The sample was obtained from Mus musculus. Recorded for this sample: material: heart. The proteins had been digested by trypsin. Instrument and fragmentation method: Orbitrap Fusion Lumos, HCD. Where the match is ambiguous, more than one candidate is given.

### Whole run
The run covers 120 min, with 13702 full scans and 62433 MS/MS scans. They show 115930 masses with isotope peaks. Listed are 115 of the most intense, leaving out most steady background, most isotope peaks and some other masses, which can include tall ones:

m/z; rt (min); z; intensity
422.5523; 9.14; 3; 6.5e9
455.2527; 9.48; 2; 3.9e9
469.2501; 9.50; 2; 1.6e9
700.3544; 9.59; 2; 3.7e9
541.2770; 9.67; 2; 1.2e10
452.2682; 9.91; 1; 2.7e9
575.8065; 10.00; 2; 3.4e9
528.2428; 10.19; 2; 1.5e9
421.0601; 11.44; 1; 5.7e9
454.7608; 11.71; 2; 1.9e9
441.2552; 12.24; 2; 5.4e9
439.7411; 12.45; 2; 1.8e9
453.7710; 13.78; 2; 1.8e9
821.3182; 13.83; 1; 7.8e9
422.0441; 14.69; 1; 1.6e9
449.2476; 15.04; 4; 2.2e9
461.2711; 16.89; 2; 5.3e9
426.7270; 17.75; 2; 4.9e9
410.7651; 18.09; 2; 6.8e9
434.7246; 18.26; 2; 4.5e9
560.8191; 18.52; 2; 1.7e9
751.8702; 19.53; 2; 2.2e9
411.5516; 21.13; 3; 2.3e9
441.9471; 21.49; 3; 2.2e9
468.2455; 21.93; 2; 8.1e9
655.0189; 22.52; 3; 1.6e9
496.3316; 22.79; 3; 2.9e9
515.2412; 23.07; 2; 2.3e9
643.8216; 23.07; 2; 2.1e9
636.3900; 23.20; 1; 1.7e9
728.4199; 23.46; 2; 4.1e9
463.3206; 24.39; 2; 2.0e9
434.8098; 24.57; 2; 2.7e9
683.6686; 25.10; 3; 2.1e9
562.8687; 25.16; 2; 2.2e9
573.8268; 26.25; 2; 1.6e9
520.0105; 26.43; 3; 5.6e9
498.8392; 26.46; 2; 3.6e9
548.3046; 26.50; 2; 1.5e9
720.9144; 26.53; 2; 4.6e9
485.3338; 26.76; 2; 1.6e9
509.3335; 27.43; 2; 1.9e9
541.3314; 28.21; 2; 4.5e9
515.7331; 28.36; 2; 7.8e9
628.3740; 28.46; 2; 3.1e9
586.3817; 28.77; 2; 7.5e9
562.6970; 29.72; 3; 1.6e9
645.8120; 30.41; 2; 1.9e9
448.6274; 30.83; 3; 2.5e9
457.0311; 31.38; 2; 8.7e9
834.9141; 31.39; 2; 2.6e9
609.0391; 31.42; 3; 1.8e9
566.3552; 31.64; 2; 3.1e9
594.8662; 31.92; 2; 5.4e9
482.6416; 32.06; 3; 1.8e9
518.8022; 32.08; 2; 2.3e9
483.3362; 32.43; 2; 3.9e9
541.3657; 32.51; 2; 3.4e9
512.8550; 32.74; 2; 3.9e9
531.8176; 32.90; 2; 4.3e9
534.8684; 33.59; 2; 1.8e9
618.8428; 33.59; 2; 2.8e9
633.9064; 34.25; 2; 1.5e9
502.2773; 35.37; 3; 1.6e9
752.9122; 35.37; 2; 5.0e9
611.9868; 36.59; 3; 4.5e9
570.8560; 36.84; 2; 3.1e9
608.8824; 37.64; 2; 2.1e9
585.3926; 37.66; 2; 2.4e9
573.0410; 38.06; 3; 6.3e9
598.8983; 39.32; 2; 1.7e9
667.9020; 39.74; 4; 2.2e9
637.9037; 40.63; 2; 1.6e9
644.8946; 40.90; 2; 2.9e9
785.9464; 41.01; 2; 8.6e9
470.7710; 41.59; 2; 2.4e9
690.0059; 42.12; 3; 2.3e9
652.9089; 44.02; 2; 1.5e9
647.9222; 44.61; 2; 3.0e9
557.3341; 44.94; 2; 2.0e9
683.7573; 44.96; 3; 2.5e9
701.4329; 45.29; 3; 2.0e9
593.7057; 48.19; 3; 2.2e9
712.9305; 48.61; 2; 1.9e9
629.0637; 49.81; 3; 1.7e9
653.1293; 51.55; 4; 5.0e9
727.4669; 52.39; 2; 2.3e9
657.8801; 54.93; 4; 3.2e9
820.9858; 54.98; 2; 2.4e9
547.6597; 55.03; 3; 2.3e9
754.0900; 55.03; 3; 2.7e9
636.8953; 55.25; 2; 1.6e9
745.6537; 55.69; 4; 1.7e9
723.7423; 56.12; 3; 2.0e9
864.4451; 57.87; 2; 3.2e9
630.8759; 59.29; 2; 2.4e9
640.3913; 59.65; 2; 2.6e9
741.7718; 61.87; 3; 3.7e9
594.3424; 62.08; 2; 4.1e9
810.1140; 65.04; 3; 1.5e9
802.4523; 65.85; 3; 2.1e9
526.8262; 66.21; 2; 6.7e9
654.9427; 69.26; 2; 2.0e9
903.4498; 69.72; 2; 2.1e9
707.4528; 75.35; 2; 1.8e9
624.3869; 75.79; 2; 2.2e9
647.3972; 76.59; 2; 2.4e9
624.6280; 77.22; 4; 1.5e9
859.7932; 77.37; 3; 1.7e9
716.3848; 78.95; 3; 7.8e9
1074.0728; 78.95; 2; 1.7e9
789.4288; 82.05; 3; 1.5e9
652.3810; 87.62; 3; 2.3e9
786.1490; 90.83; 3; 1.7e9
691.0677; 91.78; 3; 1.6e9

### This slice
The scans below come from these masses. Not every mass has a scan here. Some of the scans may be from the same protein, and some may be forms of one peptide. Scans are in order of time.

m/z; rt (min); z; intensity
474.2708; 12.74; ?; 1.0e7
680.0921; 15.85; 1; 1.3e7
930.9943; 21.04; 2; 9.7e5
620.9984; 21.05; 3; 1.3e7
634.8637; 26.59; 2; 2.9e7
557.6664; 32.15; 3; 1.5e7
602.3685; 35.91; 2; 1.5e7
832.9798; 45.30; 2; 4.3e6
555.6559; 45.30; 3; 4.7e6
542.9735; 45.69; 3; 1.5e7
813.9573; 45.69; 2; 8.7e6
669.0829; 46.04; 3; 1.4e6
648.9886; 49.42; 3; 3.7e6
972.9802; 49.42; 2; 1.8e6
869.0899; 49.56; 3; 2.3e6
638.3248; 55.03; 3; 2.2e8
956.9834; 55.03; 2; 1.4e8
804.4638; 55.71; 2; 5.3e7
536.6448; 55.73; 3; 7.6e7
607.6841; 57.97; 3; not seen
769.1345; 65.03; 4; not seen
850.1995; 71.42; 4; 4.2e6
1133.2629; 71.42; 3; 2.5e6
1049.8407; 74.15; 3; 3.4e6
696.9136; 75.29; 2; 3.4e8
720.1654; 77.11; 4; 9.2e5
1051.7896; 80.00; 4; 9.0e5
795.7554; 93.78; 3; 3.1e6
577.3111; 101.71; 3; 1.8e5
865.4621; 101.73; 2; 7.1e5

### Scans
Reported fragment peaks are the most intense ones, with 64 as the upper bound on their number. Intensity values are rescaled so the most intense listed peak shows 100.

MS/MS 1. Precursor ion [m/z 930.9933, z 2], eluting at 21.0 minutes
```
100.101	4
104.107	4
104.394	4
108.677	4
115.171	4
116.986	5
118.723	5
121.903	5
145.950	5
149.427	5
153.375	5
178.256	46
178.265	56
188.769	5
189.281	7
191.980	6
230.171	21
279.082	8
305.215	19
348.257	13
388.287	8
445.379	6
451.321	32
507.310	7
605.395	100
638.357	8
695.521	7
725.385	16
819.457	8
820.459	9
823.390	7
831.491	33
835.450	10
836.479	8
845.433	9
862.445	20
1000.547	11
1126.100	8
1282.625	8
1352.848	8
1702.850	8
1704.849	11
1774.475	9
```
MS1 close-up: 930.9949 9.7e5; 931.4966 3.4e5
Ranked matches: {"[+304.2071]-TTMSHYQQEK[+304.2071]": "high"}
Annotated peaks: {"y1+": 451.321, "y4+": 836.479, "b2+": 507.310, "b3+": 638.357, "b4+": 725.385, "b5+": 862.445, "y4-NH3+": 819.457, "intact tag": 305.215, "y4-NH3+ iso1": 820.459}

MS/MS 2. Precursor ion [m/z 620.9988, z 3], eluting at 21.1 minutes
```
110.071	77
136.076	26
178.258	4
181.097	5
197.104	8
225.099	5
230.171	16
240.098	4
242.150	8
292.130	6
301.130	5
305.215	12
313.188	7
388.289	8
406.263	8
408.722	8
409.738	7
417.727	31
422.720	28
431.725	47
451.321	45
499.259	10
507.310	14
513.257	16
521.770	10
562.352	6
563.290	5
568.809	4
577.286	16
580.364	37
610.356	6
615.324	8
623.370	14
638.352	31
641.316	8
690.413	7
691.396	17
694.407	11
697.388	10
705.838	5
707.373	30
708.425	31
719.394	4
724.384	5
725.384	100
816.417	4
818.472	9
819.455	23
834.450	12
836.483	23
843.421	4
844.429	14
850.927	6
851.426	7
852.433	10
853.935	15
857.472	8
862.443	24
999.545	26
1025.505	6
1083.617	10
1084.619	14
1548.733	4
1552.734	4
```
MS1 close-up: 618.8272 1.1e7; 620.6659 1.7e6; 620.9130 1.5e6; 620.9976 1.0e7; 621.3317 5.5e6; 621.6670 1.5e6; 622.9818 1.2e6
Same neutral mass as scan 1, at another charge and at about the same time. Shared peaks include scan 1's b2+, b3+, b4+, b5+, y1+ and y4+.
Ranked matches: {"[+304.2071]-TTMSHYQQEK[+304.2071]": "high"}
Annotated peaks: {"y1+": 451.321, "y2+": 580.364, "y3+": 708.425, "y4+": 836.483, "y5+": 999.545, "y6++": 568.809, "b1+": 406.263, "b2+": 507.310, "b3+": 638.352, "b4+": 725.384, "b5+": 862.443, "b5++": 431.725, "b6+": 1025.505, "b6++": 513.257, "b7++": 577.286, "b8++": 641.316, "b9++": 705.838, "y2-H2O+": 562.352, "y3-H2O+": 690.413, "y3-NH3+": 691.396, "y4-H2O+": 818.472, "y4-NH3+": 819.455, "y4-H2O++": 409.738, "b4-H2O+": 707.373, "b5-H2O+": 844.429, "b5-H2O++": 422.720, "a3+": 610.356, "a4+": 697.388, "a5+": 834.450, "precursor-NH3+++": 615.324, "internal-SH-CO": 197.104, "internal-SH": 225.099, "internal-YQ": 292.130, "internal-HY": 301.130, "imm. H": 110.071, "imm. Y": 136.076, "intact tag": 305.215}

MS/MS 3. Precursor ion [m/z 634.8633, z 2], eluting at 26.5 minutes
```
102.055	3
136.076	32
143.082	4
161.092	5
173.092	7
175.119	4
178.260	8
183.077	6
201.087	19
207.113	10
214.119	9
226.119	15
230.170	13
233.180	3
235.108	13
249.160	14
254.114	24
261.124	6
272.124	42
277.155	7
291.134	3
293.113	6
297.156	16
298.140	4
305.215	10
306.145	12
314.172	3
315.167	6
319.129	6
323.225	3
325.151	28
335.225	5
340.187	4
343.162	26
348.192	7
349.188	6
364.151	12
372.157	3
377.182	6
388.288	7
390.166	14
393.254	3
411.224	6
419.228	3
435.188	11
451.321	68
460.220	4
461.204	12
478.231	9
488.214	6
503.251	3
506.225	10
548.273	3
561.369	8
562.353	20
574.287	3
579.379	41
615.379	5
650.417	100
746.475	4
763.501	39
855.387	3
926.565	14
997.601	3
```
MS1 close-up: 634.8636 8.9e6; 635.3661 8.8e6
Ranked matches: {"EAAAYIAQK[+304.2071]": "high"}
Annotated peaks: {"y1+": 451.321, "y2+": 579.379, "y3+": 650.417, "y4+": 763.501, "y5+": 926.565, "y6+": 997.601, "b2+": 201.087, "b3+": 272.124, "b4+": 343.162, "b5+": 506.225, "y2-H2O+": 561.369, "y2-NH3+": 562.353, "y4-NH3+": 746.475, "b2-H2O+": 183.077, "b3-H2O+": 254.114, "b4-H2O+": 325.151, "b5-H2O+": 488.214, "a1+": 102.055, "a2+": 173.092, "a4+": 315.167, "a5+": 478.231, "internal-AA": 143.082, "internal-AY-CO": 207.113, "internal-AAA": 214.119, "internal-AY": 235.108, "internal-YI-CO": 249.160, "internal-YI": 277.155, "internal-AAY": 306.145, "internal-AYI": 348.192, "internal-AAAY": 377.182, "internal-AAYI": 419.228, "imm. Y": 136.076, "intact tag": 305.215}

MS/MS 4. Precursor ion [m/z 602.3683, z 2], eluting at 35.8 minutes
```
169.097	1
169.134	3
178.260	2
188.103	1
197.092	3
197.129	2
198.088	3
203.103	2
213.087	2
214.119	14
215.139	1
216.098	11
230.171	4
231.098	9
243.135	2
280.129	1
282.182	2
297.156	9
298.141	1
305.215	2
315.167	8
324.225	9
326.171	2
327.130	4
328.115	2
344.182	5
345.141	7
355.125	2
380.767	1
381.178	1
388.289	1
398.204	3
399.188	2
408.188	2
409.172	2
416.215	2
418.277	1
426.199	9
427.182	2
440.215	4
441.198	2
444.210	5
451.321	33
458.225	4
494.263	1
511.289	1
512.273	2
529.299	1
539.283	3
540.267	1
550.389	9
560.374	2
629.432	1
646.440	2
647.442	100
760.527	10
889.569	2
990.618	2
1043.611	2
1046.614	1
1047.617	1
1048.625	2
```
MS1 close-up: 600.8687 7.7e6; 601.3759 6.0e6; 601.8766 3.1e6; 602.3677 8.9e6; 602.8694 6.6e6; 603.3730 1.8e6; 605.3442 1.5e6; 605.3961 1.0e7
Ranked matches: {"VNTELPVK[+304.2071]": "high"}
Annotated peaks: {"y1+": 451.321, "y2+": 550.389, "y3+": 647.442, "y4+": 760.527, "y4++": 380.767, "y5+": 889.569, "y6+": 990.618, "b2+": 214.119, "b3+": 315.167, "b4+": 444.210, "y3-H2O+": 629.432, "b2-NH3+": 197.092, "b3-H2O+": 297.156, "b3-NH3+": 298.141, "b4-H2O+": 426.199, "b4-NH3+": 427.182, "b5-H2O+": 539.283, "b5-NH3+": 540.267, "a4+": 416.215, "internal-PV-CO": 169.134, "internal-NT-CO": 188.103, "internal-PV": 197.129, "internal-NT-H2O": 198.088, "internal-TE-CO": 203.103, "internal-TE-H2O": 213.087, "internal-EL-CO": 215.139, "internal-NT": 216.098, "internal-TE": 231.098, "internal-EL": 243.135, "internal-TEL-H2O": 326.171, "internal-NTE-H2O": 327.130, "internal-TEL": 344.182, "internal-NTE": 345.141, "internal-NTEL": 458.225, "intact tag": 305.215}

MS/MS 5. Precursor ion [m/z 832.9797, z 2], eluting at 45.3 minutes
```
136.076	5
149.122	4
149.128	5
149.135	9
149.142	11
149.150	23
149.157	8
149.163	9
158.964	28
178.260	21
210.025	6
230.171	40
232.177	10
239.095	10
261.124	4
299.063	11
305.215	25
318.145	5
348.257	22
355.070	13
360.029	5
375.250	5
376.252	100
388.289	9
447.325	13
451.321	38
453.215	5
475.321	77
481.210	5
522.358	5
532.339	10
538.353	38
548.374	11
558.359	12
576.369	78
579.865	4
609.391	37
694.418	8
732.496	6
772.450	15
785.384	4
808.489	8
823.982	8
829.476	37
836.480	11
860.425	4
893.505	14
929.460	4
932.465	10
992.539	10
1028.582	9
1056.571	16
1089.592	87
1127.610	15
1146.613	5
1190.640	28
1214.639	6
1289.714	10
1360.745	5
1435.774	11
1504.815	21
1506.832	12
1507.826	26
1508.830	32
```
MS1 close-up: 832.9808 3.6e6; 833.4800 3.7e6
Ranked matches: {"[+304.2071]-AVTPYGYASK[+304.2071]": "high"}
Annotated peaks: {"y1+": 451.321, "y2+": 538.353, "y3+": 609.391, "y4+": 772.450, "y5+": 829.476, "y6+": 992.539, "y7+": 1089.592, "y8+": 1190.640, "y9+": 1289.714, "b1+": 376.252, "b2+": 475.321, "b3+": 576.369, "b5+": 836.480, "b6+": 893.505, "b7+": 1056.571, "b8+": 1127.610, "b9+": 1214.639, "b3-H2O+": 558.359, "a1+": 348.257, "a2+": 447.325, "a3+": 548.374, "a5+": 808.489, "a7+": 1028.582, "precursor-H2O++": 823.982, "internal-PY": 261.124, "internal-PYG": 318.145, "internal-PYGY": 481.210, "imm. Y": 136.076, "intact tag": 305.215}

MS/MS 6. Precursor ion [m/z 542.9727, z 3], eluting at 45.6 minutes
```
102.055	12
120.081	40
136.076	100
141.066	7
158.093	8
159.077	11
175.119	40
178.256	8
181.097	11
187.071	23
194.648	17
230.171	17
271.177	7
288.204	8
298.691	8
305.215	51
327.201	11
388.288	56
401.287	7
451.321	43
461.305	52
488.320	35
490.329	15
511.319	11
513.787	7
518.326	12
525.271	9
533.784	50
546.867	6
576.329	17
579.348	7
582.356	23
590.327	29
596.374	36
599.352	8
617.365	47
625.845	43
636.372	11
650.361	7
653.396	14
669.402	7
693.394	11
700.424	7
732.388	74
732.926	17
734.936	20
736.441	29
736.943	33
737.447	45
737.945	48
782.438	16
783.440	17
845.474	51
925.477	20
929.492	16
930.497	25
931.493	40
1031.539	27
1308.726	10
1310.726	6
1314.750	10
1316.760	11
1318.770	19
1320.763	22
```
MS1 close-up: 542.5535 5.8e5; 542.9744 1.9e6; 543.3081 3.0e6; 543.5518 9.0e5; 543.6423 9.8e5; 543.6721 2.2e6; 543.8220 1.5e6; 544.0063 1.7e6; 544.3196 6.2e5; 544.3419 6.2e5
Ranked matches: {"YK[+304.2071]GELDESLLR": "high"}
Annotated peaks: {"y1+": 175.119, "y2+": 288.204, "y3+": 401.287, "y4+": 488.320, "y5+": 617.365, "y6+": 732.388, "y7+": 845.474, "y9+": 1031.539, "b2+": 596.374, "b2++": 298.691, "b3+": 653.396, "b3++": 327.201, "b4+": 782.438, "y1-NH3+": 158.093, "y2-NH3+": 271.177, "y5-H2O+": 599.352, "b2-NH3+": 579.348, "b3-NH3+": 636.372, "imm. E": 102.055, "imm. Y": 136.076, "intact tag": 305.215}

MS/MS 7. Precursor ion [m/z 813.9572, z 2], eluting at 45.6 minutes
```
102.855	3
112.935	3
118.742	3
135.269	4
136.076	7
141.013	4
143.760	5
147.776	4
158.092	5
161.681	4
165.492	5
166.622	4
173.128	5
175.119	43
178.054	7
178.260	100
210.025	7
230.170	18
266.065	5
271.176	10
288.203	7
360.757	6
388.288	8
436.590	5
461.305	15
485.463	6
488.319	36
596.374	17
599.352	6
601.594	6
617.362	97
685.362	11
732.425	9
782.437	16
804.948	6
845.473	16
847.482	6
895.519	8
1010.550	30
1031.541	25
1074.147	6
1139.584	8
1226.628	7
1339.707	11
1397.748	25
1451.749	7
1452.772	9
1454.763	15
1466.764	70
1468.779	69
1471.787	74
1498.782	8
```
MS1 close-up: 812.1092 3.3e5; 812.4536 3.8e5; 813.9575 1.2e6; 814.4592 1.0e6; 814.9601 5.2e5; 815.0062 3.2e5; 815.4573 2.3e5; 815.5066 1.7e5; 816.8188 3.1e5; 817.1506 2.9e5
The same neutral mass as scan 6, in a different charge state and at about the same time. The peaks in common include that scan's b2+, b4+, y1+, y2+, y4+, y5+, y7+ and y9+.
Ranked matches: {"YK[+304.2071]GELDESLLR": "high"}
Annotated peaks: {"y1+": 175.119, "y2+": 288.203, "y4+": 488.319, "y5+": 617.362, "y7+": 845.473, "y9+": 1031.541, "y10++": 732.425, "b2+": 596.374, "b4+": 782.437, "b5+": 895.519, "b6+": 1010.550, "b7+": 1139.584, "b8+": 1226.628, "b9+": 1339.707, "y1-NH3+": 158.092, "y2-NH3+": 271.176, "y5-H2O+": 599.352, "precursor-H2O++": 804.948, "imm. Y": 136.076}

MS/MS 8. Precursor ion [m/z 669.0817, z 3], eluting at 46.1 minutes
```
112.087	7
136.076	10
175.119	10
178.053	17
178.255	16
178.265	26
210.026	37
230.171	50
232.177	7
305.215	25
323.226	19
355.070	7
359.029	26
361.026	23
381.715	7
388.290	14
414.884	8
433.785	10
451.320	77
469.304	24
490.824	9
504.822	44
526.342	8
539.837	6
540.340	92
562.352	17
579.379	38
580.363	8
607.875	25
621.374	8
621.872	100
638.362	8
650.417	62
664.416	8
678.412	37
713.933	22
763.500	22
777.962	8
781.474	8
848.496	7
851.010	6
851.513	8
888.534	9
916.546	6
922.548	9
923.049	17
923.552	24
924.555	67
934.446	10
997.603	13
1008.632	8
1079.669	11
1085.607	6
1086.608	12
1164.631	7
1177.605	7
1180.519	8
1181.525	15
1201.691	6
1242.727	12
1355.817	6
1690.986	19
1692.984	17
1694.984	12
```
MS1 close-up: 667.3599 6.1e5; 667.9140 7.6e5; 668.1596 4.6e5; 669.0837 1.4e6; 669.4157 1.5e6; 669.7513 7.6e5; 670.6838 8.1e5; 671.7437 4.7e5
Against scan 3, this peptide measures about 736.51 Da heavier. Shared peaks include that scan's y1+, y2+, y3+, y4+ and y6+. Moved by the same mass: scan 3's b3+ to 1008.632 (b4+ here), b4+ to 1079.669 (b5+ here), b5+ to 1242.727 (b6+ here).
Ranked matches: {"[+304.2071]-K[+304.2071]EAAAYIAQK[+304.2071]": "high"}
Annotated peaks: {"y1+": 451.320, "y2+": 579.379, "y3+": 650.417, "y4+": 763.500, "y6+": 997.603, "b2++": 433.785, "b3++": 469.304, "b4+": 1008.632, "b4++": 504.822, "b5+": 1079.669, "b5++": 540.340, "b6+": 1242.727, "b6++": 621.872, "b7+": 1355.817, "b7++": 678.412, "b8++": 713.933, "b9++": 777.962, "y2-NH3+": 562.352, "imm. Y": 136.076, "intact tag": 305.215}

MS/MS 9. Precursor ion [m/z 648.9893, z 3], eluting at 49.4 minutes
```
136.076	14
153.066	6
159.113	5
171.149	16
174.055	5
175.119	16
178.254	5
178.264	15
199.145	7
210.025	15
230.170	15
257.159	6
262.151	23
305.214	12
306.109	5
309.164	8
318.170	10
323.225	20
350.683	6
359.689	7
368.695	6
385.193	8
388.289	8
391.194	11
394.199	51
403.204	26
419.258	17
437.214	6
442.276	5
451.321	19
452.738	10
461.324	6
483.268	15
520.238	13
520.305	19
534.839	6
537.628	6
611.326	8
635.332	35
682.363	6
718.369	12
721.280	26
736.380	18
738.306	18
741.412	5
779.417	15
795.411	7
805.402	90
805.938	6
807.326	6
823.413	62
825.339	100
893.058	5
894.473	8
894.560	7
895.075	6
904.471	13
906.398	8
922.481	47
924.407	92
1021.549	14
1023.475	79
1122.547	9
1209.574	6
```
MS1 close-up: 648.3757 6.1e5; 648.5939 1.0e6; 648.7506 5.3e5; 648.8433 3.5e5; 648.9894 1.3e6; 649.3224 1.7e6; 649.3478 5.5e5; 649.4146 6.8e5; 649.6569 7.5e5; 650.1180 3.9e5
Ranked matches: {"[+304.2071]-NTDTSVVVSW[+31.9898]EESR": "fairly high"}
Annotated peaks: {"y1+": 175.119, "y2+": 262.151, "y3+": 391.194, "y4+": 520.238, "y5+": 738.306, "y6+": 825.339, "y7+": 924.407, "y8+": 1023.475, "y9+": 1122.547, "y10+": 1209.574, "b1+": 419.258, "b2+": 520.305, "b3+": 635.332, "b4+": 736.380, "b5+": 823.413, "b6+": 922.481, "b7+": 1021.549, "y5-NH3+": 721.280, "y6-H2O+": 807.326, "y7-H2O+": 906.398, "b4-H2O+": 718.369, "b5-H2O+": 805.402, "b6-H2O+": 904.471, "internal-VV-CO": 171.149, "internal-VV": 199.145, "internal-SW[+31.9898]": 306.109, "intact tag": 305.214}

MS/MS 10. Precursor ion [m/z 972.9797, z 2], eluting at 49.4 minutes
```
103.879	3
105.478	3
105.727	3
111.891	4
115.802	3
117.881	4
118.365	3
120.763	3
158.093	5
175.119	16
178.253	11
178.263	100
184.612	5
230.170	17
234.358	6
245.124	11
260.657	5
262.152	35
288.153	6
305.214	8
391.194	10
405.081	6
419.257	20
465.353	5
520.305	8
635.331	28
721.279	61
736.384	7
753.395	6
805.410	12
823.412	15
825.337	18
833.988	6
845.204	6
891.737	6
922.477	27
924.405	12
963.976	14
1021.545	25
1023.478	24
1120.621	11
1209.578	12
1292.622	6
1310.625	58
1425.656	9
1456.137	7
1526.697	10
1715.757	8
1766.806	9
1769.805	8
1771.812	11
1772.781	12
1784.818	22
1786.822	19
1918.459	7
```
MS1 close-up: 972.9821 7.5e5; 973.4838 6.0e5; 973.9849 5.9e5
The same neutral mass as scan 9, at another charge and at about the same time. Shared peaks include scan 9's b7+, y1+, y2+, y3+, y6+, y7+, y8+ and y10+.
Ranked matches: {"[+304.2071]-NTDTSVVVSW[+31.9898]EESR": "fairly high"}
Annotated peaks: {"y1+": 175.119, "y2+": 262.152, "y3+": 391.194, "y6+": 825.337, "y7+": 924.405, "y8+": 1023.478, "y10+": 1209.578, "y11+": 1310.625, "y12+": 1425.656, "y13+": 1526.697, "b1+": 419.257, "b2+": 520.305, "b3+": 635.331, "b4+": 736.384, "b5+": 823.412, "b6+": 922.477, "b7+": 1021.545, "b8+": 1120.621, "y1-NH3+": 158.093, "y2-NH3+": 245.124, "y5-NH3+": 721.279, "y11-H2O+": 1292.622, "b5-H2O+": 805.410, "precursor-H2O++": 963.976, "internal-TSV": 288.153, "intact tag": 305.214}

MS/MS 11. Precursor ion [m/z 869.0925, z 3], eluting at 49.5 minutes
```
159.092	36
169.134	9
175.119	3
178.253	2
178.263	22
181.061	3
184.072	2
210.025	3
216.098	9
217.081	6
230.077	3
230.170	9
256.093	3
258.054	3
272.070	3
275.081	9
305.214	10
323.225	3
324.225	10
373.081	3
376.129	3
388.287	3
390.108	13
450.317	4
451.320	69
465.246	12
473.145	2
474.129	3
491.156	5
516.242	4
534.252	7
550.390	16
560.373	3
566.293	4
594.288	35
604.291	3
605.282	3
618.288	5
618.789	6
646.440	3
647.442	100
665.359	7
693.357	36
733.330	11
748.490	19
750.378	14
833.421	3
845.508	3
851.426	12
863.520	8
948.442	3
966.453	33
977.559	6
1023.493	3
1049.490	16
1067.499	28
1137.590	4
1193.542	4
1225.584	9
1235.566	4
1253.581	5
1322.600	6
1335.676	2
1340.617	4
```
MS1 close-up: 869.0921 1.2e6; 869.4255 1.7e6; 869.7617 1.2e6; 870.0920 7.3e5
Ranked matches: {"[+304.2071]-C[+57.0215]EVGTDTWSQC[+57.0215]NDTPVK[+304.2071]": "high"}
Annotated peaks: {"y1+": 451.320, "y2+": 550.390, "y3+": 647.442, "y3++": 324.225, "y4+": 748.490, "y5+": 863.520, "y6+": 977.559, "y7+": 1137.590, "b1+": 465.246, "b2+": 594.288, "b3+": 693.357, "b4+": 750.378, "b5+": 851.426, "b6+": 966.453, "b7+": 1067.499, "b8+": 1253.581, "b9+": 1340.617, "y5-H2O+": 845.508, "b5-H2O+": 833.421, "b6-H2O+": 948.442, "b7-H2O+": 1049.490, "b8-H2O+": 1235.566, "b9-H2O+": 1322.600, "a2+": 566.293, "a3+": 665.359, "a8+": 1225.584, "internal-SQ": 216.098, "internal-TD": 217.081, "internal-ND": 230.077, "internal-C[+57.0215]N": 275.081, "internal-SQC[+57.0215]": 376.129, "internal-C[+57.0215]ND": 390.108, "internal-C[+57.0215]NDT": 491.156, "imm. W": 159.092, "intact tag": 305.214}

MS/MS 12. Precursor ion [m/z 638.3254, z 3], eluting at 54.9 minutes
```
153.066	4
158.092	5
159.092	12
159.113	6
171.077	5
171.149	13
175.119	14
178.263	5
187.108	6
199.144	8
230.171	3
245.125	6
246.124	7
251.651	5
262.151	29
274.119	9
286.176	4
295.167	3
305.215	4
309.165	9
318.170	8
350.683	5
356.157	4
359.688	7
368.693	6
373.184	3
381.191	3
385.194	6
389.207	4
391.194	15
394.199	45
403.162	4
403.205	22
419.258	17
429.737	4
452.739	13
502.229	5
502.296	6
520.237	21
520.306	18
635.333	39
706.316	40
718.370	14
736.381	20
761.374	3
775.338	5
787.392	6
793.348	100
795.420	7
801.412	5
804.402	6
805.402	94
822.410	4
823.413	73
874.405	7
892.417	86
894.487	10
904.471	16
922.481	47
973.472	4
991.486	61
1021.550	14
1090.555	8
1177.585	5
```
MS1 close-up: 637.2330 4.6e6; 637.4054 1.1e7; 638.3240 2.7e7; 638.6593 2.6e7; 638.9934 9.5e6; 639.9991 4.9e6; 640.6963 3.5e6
Relative to scan 10, this peptide measures about 31.99 Da lighter. The peaks in common include scan 10's b3+, b4+, b5+, b6+, b7+, y1+, y2+ and y3+. Shifted by that mass: scan 10's y6+ to 793.348, y7+ to 892.417, y8+ to 991.486, y10+ to 1177.585.
Ranked matches: {"[+304.2071]-NTDTSVVVSWEESR": "high"}
Annotated peaks: {"y1+": 175.119, "y2+": 262.151, "y3+": 391.194, "y4+": 520.237, "y5+": 706.316, "y6+": 793.348, "y7+": 892.417, "y8+": 991.486, "y9+": 1090.555, "y10+": 1177.585, "b1+": 419.258, "b2+": 520.306, "b3+": 635.333, "b4+": 736.381, "b5+": 823.413, "b6+": 922.481, "b7+": 1021.550, "y1-NH3+": 158.092, "y2-NH3+": 245.125, "y3-H2O+": 373.184, "y4-H2O+": 502.229, "y6-H2O+": 775.338, "y7-H2O+": 874.405, "y8-H2O+": 973.472, "b2-H2O+": 502.296, "b4-H2O+": 718.370, "b5-H2O+": 805.402, "b6-H2O+": 904.471, "a5+": 795.420, "a6+": 894.487, "internal-SV-CO": 159.113, "internal-VV-CO": 171.149, "internal-SV": 187.108, "internal-VV": 199.144, "internal-SW-CO": 246.124, "internal-SW": 274.119, "internal-SVV": 286.176, "internal-SWE": 403.162, "imm. W": 159.092, "intact tag": 305.215}

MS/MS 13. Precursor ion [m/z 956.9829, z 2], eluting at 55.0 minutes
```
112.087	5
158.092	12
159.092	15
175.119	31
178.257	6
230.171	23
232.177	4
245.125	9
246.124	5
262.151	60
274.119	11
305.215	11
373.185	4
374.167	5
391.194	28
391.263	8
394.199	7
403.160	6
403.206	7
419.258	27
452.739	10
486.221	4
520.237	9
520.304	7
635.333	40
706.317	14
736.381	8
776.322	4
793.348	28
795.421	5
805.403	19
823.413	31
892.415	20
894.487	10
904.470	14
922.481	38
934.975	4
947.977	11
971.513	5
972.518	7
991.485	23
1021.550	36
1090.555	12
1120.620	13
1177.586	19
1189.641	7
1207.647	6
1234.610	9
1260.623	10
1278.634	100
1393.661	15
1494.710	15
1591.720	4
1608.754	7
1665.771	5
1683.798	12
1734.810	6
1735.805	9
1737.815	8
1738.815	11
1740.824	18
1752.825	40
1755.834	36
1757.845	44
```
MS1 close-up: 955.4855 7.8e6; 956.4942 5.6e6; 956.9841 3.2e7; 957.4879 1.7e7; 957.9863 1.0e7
The same neutral mass as scan 12, at another charge and at about the same time. The peaks in common include that scan's y3+, y4+, y5+, y6+, y7+, y8+, y9+ and y10+.
Ranked matches: {"[+304.2071]-NTDTSVVVSWEESR": "high"}
Annotated peaks: {"y1+": 175.119, "y2+": 262.151, "y3+": 391.194, "y4+": 520.237, "y5+": 706.317, "y6+": 793.348, "y7+": 892.415, "y8+": 991.485, "y9+": 1090.555, "y10+": 1177.586, "y11+": 1278.634, "y12+": 1393.661, "y13+": 1494.710, "b1+": 419.258, "b2+": 520.304, "b3+": 635.333, "b4+": 736.381, "b5+": 823.413, "b6+": 922.481, "b7+": 1021.550, "b8+": 1120.620, "b9+": 1207.647, "y1-NH3+": 158.092, "y2-NH3+": 245.125, "y3-H2O+": 373.185, "y3-NH3+": 374.167, "y6-NH3+": 776.322, "y11-H2O+": 1260.623, "b5-H2O+": 805.403, "b6-H2O+": 904.470, "b9-H2O+": 1189.641, "a1+": 391.263, "a5+": 795.421, "a6+": 894.487, "precursor-H2O++": 947.977, "internal-SW-CO": 246.124, "internal-SW": 274.119, "internal-SWE": 403.160, "imm. R-NH3": 112.087, "imm. W": 159.092, "intact tag": 305.215}

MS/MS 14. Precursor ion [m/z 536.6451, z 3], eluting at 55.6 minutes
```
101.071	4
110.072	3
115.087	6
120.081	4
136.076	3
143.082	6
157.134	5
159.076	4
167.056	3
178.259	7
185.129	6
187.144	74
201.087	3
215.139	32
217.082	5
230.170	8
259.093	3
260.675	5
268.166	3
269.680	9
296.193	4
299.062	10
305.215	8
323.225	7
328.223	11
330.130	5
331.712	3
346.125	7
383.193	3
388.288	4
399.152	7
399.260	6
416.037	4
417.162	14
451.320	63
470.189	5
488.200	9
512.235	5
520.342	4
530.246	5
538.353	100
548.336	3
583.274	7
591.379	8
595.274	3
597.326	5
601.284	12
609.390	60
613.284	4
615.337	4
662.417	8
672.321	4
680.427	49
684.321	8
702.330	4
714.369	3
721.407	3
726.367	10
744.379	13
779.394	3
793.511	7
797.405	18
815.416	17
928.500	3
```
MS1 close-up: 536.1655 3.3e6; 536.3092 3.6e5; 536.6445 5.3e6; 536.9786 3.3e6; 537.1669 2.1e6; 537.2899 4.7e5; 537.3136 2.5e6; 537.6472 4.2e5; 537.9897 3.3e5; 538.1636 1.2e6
Ranked matches: {"TLLASEEAIAASK[+304.2071]": "high"}
Annotated peaks: {"y1+": 451.320, "y2+": 538.353, "y2++": 269.680, "y3+": 609.390, "y4+": 680.427, "y5+": 793.511, "b2+": 215.139, "b3+": 328.223, "b4+": 399.260, "b6+": 615.337, "b7+": 744.379, "b8+": 815.416, "b9+": 928.500, "y2-H2O+": 520.342, "y2-H2O++": 260.675, "y3-H2O+": 591.379, "y3-H2O++": 296.193, "y4-H2O+": 662.417, "y4-H2O++": 331.712, "b6-H2O+": 597.326, "b7-H2O+": 726.367, "b8-H2O+": 797.405, "a2+": 187.144, "internal-AA-CO": 115.087, "internal-AA": 143.082, "internal-LA-CO": 157.134, "internal-AS": 159.076, "internal-LA": 185.129, "internal-EA": 201.087, "internal-SE": 217.082, "internal-EE": 259.093, "internal-EEA": 330.130, "internal-SEE": 346.125, "internal-ASEE": 417.162, "intact tag": 305.215}

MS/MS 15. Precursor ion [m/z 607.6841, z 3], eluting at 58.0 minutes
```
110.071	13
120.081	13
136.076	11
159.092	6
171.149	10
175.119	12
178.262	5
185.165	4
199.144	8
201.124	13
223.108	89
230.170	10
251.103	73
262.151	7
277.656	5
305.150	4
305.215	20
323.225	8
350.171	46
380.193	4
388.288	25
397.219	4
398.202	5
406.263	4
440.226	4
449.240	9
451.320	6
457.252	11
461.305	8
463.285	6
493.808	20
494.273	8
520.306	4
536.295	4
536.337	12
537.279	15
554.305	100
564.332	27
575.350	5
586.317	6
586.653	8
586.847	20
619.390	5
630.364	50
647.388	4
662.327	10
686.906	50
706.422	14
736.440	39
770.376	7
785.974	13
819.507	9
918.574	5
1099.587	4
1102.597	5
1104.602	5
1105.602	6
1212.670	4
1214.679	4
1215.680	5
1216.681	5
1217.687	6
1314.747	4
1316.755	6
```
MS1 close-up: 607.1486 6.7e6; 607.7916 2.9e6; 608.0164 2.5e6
Ranked matches: {"SYVVLSWK[+304.2071]PPGQR": "high"}
Annotated peaks: {"y1+": 175.119, "y4+": 457.252, "y5+": 554.305, "y5++": 277.656, "y6++": 493.808, "y7++": 586.847, "y8++": 630.364, "y9++": 686.906, "y10++": 736.440, "y11++": 785.974, "b2+": 251.103, "b3+": 350.171, "b4+": 449.240, "y4-NH3+": 440.226, "y5-NH3+": 537.279, "a2+": 223.108, "internal-VV-CO": 171.149, "internal-VV": 199.144, "internal-LS": 201.124, "internal-PPGQ": 380.193, "internal-WK[+304.2071]": 619.390, "internal-SWK[+304.2071]": 706.422, "internal-LSWK[+304.2071]": 819.507, "imm. Y": 136.076, "imm. W": 159.092, "intact tag": 305.215}

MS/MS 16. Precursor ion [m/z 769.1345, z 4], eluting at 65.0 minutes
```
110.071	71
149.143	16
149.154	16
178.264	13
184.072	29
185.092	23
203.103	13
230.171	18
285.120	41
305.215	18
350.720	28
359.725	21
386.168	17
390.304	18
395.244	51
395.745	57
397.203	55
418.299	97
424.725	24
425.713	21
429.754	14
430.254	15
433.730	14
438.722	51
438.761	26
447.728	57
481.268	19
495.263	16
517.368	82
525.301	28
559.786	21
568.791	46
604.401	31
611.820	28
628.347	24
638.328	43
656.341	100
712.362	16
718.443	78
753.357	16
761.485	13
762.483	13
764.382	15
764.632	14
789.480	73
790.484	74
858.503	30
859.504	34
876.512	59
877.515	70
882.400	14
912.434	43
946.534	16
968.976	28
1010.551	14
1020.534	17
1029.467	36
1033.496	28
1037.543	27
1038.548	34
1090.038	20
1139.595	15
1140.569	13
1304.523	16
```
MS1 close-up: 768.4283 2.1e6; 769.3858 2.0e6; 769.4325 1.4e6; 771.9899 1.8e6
Ranked matches: {"[+304.2071]-YGMHTLEISK[+304.2071]C[+57.0215]DFEDTAQYR at M+1": "high"}
Annotated peaks: {"y5+": 638.328, "y6+": 753.357, "y7+": 882.400, "y8+": 1029.467, "y10+": 1304.523, "y12++": 912.434, "y13++": 968.976, "y14++": 1033.496, "y15++": 1090.038, "y16++": 1140.569, "b2+": 525.301, "b3+": 656.341, "b4++": 397.203, "b5++": 447.728, "b7++": 568.791, "b5-H2O++": 438.722, "b6-H2O++": 495.263, "b7-H2O++": 559.786, "a3+": 628.347, "precursor-H2O++++": 764.382, "precursor-NH3++++": 764.632, "imm. H": 110.071, "intact tag": 305.215}

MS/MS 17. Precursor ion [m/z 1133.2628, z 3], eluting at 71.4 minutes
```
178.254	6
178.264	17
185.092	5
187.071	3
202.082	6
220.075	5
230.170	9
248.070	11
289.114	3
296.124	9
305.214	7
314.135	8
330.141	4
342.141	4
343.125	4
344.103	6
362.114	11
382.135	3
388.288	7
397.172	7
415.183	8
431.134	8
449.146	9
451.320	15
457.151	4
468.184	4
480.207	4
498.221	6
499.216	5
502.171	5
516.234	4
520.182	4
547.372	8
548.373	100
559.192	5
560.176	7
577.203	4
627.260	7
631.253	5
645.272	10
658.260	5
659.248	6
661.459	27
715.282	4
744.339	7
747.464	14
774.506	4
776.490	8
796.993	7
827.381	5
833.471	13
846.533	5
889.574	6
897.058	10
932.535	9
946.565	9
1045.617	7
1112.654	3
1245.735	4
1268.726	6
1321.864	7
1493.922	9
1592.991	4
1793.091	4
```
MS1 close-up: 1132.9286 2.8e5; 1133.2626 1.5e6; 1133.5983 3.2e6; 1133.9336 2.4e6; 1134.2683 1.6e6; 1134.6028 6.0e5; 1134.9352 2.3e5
Ranked matches: {"C[+57.0215]SNSAGVGEPSETTEVTVVGDK[+304.2071]LDIPK[+304.2071]": "high"}
Annotated peaks: {"y1+": 451.320, "y2+": 548.373, "y3+": 661.459, "y4+": 776.490, "y5+": 889.574, "y6+": 1321.864, "y8+": 1493.922, "y8++": 747.464, "y9+": 1592.991, "y9++": 796.993, "y10++": 846.533, "y11++": 897.058, "y18++": 1268.726, "b2+": 248.070, "b3+": 362.114, "b4+": 449.146, "b5+": 520.182, "b6+": 577.203, "b3-H2O+": 344.103, "b4-H2O+": 431.134, "b5-H2O+": 502.171, "b6-H2O+": 559.192, "b6-NH3+": 560.176, "b7-H2O+": 658.260, "b7-NH3+": 659.248, "b8-H2O+": 715.282, "a2+": 220.075, "internal-PS": 185.092, "internal-GE": 187.071, "internal-SN": 202.082, "internal-SNS": 289.114, "internal-EPS-H2O": 296.124, "internal-EPS": 314.135, "internal-NSAG": 330.141, "internal-PSET": 415.183, "internal-PSETT": 516.234, "internal-PSETTE": 645.272, "internal-K[+304.2071]LDI": 774.506, "intact tag": 305.214}

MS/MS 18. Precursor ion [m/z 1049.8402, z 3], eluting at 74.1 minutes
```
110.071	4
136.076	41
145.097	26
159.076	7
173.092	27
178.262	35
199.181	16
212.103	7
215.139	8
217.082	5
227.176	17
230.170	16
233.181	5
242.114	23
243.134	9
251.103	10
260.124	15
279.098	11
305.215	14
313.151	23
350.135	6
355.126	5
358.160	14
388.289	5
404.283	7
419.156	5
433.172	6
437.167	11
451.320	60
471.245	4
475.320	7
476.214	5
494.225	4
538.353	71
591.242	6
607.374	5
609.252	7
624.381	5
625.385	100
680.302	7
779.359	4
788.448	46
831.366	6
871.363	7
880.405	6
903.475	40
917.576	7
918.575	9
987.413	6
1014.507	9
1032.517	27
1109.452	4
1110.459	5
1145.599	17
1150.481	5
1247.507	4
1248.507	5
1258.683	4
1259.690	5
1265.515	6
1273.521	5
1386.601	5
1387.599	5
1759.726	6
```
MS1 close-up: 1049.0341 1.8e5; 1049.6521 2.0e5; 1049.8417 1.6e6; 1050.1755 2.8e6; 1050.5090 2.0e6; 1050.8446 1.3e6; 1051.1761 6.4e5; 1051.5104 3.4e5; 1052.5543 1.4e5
Ranked matches: {"TASAYDYGYSHGLTDSSLLLEDYSSK[+304.2071]": "high"}
Annotated peaks: {"y1+": 451.320, "y2+": 538.353, "y3+": 625.385, "y4+": 788.448, "y5+": 903.475, "y6+": 1032.517, "y7+": 1145.599, "y8+": 1258.683, "b2+": 173.092, "b3+": 260.124, "b5+": 494.225, "b6+": 609.252, "b12+": 1273.521, "b13+": 1386.601, "y3-H2O+": 607.374, "y6-H2O+": 1014.507, "b3-H2O+": 242.114, "b4-H2O+": 313.151, "b5-H2O+": 476.214, "b6-H2O+": 591.242, "a2+": 145.097, "internal-AS": 159.076, "internal-LL-CO": 199.181, "internal-LT": 215.139, "internal-TD": 217.082, "internal-LL": 227.176, "internal-LE": 243.134, "internal-YS": 251.103, "internal-YD": 279.098, "internal-AYD": 350.135, "internal-LED": 358.160, "internal-SAYD": 437.167, "internal-LLED": 471.245, "imm. H": 110.071, "imm. Y": 136.076, "intact tag": 305.215, "y8+ iso1": 1259.690, "b13+ iso1": 1387.599}

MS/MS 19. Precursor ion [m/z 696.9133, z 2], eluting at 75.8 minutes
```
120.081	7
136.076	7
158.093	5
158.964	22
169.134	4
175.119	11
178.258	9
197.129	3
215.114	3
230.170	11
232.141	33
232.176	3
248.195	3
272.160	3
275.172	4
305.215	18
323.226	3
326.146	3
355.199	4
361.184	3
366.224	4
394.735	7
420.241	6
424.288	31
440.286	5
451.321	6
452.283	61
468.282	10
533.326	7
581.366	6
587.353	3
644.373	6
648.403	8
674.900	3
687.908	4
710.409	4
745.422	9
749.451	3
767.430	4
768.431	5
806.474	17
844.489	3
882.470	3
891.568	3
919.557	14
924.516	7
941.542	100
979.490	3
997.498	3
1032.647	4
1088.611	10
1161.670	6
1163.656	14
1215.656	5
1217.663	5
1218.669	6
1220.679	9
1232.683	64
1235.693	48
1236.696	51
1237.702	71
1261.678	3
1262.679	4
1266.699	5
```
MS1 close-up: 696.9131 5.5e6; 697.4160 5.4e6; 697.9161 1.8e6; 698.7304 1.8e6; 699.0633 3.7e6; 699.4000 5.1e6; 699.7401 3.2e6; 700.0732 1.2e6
Ranked matches: {"[+304.2071]-FPVTGLIEGR": "high"}
Annotated peaks: {"y1+": 175.119, "y2+": 232.141, "y3+": 361.184, "y5+": 587.353, "y6+": 644.373, "y7+": 745.422, "y8+": 844.489, "y9+": 941.542, "b1+": 452.283, "b3+": 648.403, "b4+": 749.451, "b5+": 806.474, "b6+": 919.557, "b7+": 1032.647, "y1-NH3+": 158.093, "y2-NH3+": 215.114, "y9-NH3+": 924.516, "a1+": 424.288, "a6+": 891.568, "precursor-H2O++": 687.908, "internal-PV-CO": 169.134, "internal-PV": 197.129, "internal-TGL": 272.160, "internal-PVTG": 355.199, "internal-PVTGL": 468.282, "internal-PVTGLI": 581.366, "imm. F": 120.081, "intact tag": 305.215}

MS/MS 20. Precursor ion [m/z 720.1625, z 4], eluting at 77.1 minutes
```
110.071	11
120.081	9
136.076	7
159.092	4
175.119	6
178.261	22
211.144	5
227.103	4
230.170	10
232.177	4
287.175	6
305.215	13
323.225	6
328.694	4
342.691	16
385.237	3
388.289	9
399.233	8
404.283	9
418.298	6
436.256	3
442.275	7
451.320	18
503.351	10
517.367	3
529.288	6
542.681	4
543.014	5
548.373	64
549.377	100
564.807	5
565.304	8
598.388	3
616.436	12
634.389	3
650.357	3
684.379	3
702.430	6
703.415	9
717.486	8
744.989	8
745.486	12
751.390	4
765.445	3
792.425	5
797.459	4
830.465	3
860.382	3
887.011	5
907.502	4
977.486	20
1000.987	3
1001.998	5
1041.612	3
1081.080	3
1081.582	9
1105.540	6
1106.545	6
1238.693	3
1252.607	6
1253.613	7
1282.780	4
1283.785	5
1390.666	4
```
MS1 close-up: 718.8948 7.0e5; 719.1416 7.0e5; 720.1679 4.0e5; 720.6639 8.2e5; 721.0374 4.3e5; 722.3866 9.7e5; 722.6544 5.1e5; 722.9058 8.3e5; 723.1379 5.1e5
Ranked matches: {"[+304.2071]-VVITPEIK[+304.2071]HFQPEVQWYR": "high"}
Annotated peaks: {"y1+": 175.119, "y5+": 751.390, "y7+": 977.486, "y8+": 1105.540, "y9+": 1252.607, "y14++": 1081.080, "b1+": 404.283, "b2+": 503.351, "b3+": 616.436, "b4+": 717.486, "b8++": 744.989, "b9+++": 542.681, "b11+++": 634.389, "imm. H": 110.071, "imm. F": 120.081, "imm. Y": 136.076, "imm. W": 159.092, "intact tag": 305.215, "b9+++ iso1": 543.014, "b8++ iso1": 745.486, "y8+ iso1": 1106.545, "y9+ iso1": 1253.613}

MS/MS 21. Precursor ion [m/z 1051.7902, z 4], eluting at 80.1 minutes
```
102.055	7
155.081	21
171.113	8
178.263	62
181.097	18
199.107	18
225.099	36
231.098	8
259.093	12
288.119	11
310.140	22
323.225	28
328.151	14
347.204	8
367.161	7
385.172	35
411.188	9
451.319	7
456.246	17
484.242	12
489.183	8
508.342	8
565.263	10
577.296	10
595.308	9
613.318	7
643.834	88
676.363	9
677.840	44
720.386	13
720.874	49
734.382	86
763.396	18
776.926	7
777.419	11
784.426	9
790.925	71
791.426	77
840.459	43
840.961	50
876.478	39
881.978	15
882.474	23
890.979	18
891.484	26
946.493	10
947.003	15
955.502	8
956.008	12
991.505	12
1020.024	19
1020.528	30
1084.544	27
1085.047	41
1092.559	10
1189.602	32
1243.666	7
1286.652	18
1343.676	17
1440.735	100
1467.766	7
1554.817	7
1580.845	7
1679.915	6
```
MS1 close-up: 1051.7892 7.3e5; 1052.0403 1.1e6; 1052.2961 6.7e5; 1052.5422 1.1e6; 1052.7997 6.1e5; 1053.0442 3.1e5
Ranked matches: {"[+304.2071]-SHPSAPWTGQ[+0.9840]IIVTEEEPTEGVIPGPPTDLSVTEATR": "fairly high"}
Annotated peaks: {"y3+": 347.204, "y5+": 577.296, "y6+": 676.363, "y7+": 763.396, "y8+": 876.478, "y9+": 991.505, "y10+": 1092.559, "y11+": 1189.602, "y11++": 595.308, "y12+": 1286.652, "y12++": 643.834, "y13+": 1343.676, "y14+": 1440.735, "y14++": 720.874, "y15++": 777.419, "b5+": 784.426, "b9++": 613.318, "b10++": 677.840, "b11+": 1467.766, "b11++": 734.382, "b12+": 1580.845, "b12++": 790.925, "b13+": 1679.915, "b13++": 840.459, "b14++": 890.979, "b15++": 955.502, "b16++": 1020.024, "b17++": 1084.544, "b14-H2O++": 881.978, "b14-NH3++": 882.474, "b15-H2O++": 946.493, "b15-NH3++": 947.003, "internal-PG": 155.081, "internal-PT-CO": 171.113, "internal-PT-H2O": 181.097, "internal-PT": 199.107, "internal-TE": 231.098, "internal-EE": 259.093, "internal-TGQ[+0.9840]": 288.119, "internal-EPT-H2O": 310.140, "internal-EPT": 328.151, "internal-PTEG": 385.172, "internal-PPTD": 411.188, "internal-PTEGV": 484.242, "internal-TEEE": 489.183, "internal-PGPPTD": 565.263, "imm. E": 102.055, "b12++ iso1": 791.426, "b13++ iso1": 840.961, "b14++ iso1": 891.484, "b15++ iso1": 956.008, "b16++ iso1": 1020.528, "b17++ iso1": 1085.047}

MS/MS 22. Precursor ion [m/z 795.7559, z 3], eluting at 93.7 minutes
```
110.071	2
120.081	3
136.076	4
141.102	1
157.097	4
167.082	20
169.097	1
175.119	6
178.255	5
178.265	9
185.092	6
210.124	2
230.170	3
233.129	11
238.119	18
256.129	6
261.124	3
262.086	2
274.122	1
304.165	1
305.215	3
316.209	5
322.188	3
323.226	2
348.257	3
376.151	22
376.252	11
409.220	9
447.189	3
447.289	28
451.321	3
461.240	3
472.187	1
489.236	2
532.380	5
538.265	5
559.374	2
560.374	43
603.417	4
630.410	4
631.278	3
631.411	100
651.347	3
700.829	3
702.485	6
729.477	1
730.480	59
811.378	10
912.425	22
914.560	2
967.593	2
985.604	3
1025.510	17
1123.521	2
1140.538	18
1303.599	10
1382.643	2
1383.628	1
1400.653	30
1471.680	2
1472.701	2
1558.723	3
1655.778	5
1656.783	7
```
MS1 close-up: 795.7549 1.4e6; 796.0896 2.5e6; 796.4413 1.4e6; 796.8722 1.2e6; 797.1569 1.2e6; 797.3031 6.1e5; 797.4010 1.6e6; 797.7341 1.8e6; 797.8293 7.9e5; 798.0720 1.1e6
Ranked matches: {"[+304.2071]-AAIAVPSAPYDITC[+57.0215]LESFR": "high"}
Annotated peaks: {"y1+": 175.119, "y2+": 322.188, "y3+": 409.220, "y4+": 538.265, "y5+": 651.347, "y6+": 811.378, "y7+": 912.425, "y8+": 1025.510, "y9+": 1140.538, "y10+": 1303.599, "y11+": 1400.653, "y11++": 700.829, "y12+": 1471.680, "y13+": 1558.723, "y14+": 1655.778, "b1+": 376.252, "b2+": 447.289, "b3+": 560.374, "b4+": 631.411, "b5+": 730.480, "b7+": 914.560, "b8+": 985.604, "y4-NH3++": 261.124, "y11-H2O+": 1382.643, "y11-NH3+": 1383.628, "b8-H2O+": 967.593, "a1+": 348.257, "a3+": 532.380, "a4+": 603.417, "a5+": 702.485, "internal-AP-CO": 141.102, "internal-PS-CO": 157.097, "internal-PS-H2O": 167.082, "internal-AP": 169.097, "internal-PS": 185.092, "internal-PSA-H2O": 238.119, "internal-PSA": 256.129, "internal-TC[+57.0215]": 262.086, "internal-C[+57.0215]L": 274.122, "internal-PYD": 376.151, "internal-APYD": 447.189, "internal-PYDI": 489.236, "imm. F": 120.081, "imm. Y": 136.076, "intact tag": 305.215, "y14+ iso1": 1656.783}

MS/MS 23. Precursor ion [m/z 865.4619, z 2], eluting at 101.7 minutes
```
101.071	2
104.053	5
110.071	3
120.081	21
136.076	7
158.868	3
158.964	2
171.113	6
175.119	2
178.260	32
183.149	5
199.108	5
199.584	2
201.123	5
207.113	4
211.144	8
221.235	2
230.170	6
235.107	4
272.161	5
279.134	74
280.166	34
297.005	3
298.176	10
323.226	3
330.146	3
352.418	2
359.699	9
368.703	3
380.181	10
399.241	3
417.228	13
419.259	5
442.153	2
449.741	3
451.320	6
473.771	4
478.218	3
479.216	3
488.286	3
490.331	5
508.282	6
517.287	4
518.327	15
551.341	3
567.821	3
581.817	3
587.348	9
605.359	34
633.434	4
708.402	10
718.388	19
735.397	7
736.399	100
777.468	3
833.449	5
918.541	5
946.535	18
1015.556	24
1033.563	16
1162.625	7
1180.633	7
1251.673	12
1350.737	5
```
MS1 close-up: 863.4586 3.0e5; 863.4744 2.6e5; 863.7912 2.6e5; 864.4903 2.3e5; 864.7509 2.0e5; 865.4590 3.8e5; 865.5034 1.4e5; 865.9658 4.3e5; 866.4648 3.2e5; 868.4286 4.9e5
Ranked matches: {"[+304.2071]-GGVSMPLSFAVTPY": "high"}
Annotated peaks: {"y2+": 279.134, "y3+": 380.181, "b2+": 419.259, "b3+": 518.327, "b4+": 605.359, "b5+": 736.399, "b6+": 833.449, "b7+": 946.535, "b8+": 1033.563, "b9+": 1180.633, "b10+": 1251.673, "b11+": 1350.737, "b4-H2O+": 587.348, "b5-H2O+": 718.388, "b8-H2O+": 1015.556, "b9-H2O+": 1162.625, "a3+": 490.331, "a5+": 708.402, "a7+": 918.541, "internal-AV": 171.113, "internal-PL-CO": 183.149, "internal-TP": 199.108, "internal-LS": 201.123, "internal-SF-CO": 207.113, "internal-PL": 211.144, "internal-SF": 235.107, "internal-AVT": 272.161, "internal-PLS-H2O": 280.166, "internal-PLS": 298.176, "imm. M": 104.053, "imm. F": 120.081, "imm. Y": 136.076}

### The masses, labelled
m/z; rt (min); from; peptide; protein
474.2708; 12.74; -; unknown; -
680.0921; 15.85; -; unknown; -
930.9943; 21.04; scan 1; [+304.2071]-TTMSHYQQEK[+304.2071]; Myom1
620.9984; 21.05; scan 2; [+304.2071]-TTMSHYQQEK[+304.2071]; Myom1
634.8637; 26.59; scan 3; EAAAYIAQK[+304.2071]; Myom1
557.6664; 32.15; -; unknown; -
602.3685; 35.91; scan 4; VNTELPVK[+304.2071]; Myom1
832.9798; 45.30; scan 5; [+304.2071]-AVTPYGYASK[+304.2071]; Myom1
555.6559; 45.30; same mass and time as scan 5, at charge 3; [+304.2071]-AVTPYGYASK[+304.2071]; Myom1
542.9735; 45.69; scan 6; YK[+304.2071]GELDESLLR; Myom1
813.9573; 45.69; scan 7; YK[+304.2071]GELDESLLR; Myom1
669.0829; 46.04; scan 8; [+304.2071]-K[+304.2071]EAAAYIAQK[+304.2071]; Myom1
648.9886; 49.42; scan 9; [+304.2071]-NTDTSVVVSW[+31.9898]EESR; Myom1
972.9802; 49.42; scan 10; [+304.2071]-NTDTSVVVSW[+31.9898]EESR; Myom1
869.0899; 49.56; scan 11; [+304.2071]-C[+57.0215]EVGTDTWSQC[+57.0215]NDTPVK[+304.2071]; Myom1
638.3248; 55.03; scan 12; [+304.2071]-NTDTSVVVSWEESR; Myom1
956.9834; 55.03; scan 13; [+304.2071]-NTDTSVVVSWEESR; Myom1
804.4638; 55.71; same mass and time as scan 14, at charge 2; TLLASEEAIAASK[+304.2071]; Myom1
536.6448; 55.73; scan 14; TLLASEEAIAASK[+304.2071]; Myom1
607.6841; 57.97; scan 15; SYVVLSWK[+304.2071]PPGQR; Myom1
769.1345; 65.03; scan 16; [+304.2071]-YGMHTLEISK[+304.2071]C[+57.0215]DFEDTAQYR at M+1; Myom1
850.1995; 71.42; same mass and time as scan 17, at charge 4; C[+57.0215]SNSAGVGEPSETTEVTVVGDK[+304.2071]LDIPK[+304.2071]; Myom1
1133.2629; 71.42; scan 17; C[+57.0215]SNSAGVGEPSETTEVTVVGDK[+304.2071]LDIPK[+304.2071]; Myom1
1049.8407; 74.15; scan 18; TASAYDYGYSHGLTDSSLLLEDYSSK[+304.2071]; Myom1
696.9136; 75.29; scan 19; [+304.2071]-FPVTGLIEGR; Myom1
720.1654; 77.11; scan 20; [+304.2071]-VVITPEIK[+304.2071]HFQPEVQWYR; Myom1
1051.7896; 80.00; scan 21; [+304.2071]-SHPSAPWTGQ[+0.9840]IIVTEEEPTEGVIPGPPTDLSVTEATR; Myom1
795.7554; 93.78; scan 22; [+304.2071]-AAIAVPSAPYDITC[+57.0215]LESFR; a variant or close relative of Myom1
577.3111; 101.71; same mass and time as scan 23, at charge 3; [+304.2071]-GGVSMPLSFAVTPY; Myom1
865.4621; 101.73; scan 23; [+304.2071]-GGVSMPLSFAVTPY; Myom1

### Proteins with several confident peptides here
- Scans 1, 2, 3, 4, 5, 6, 7, 8, 9, 10, 11, 12, 13, 14, 15, 16, 17, 18, 19, 20, 21, 22 and 23: 18 peptides of Myomesin-1 (Myom1, Q62234) or of its close relatives.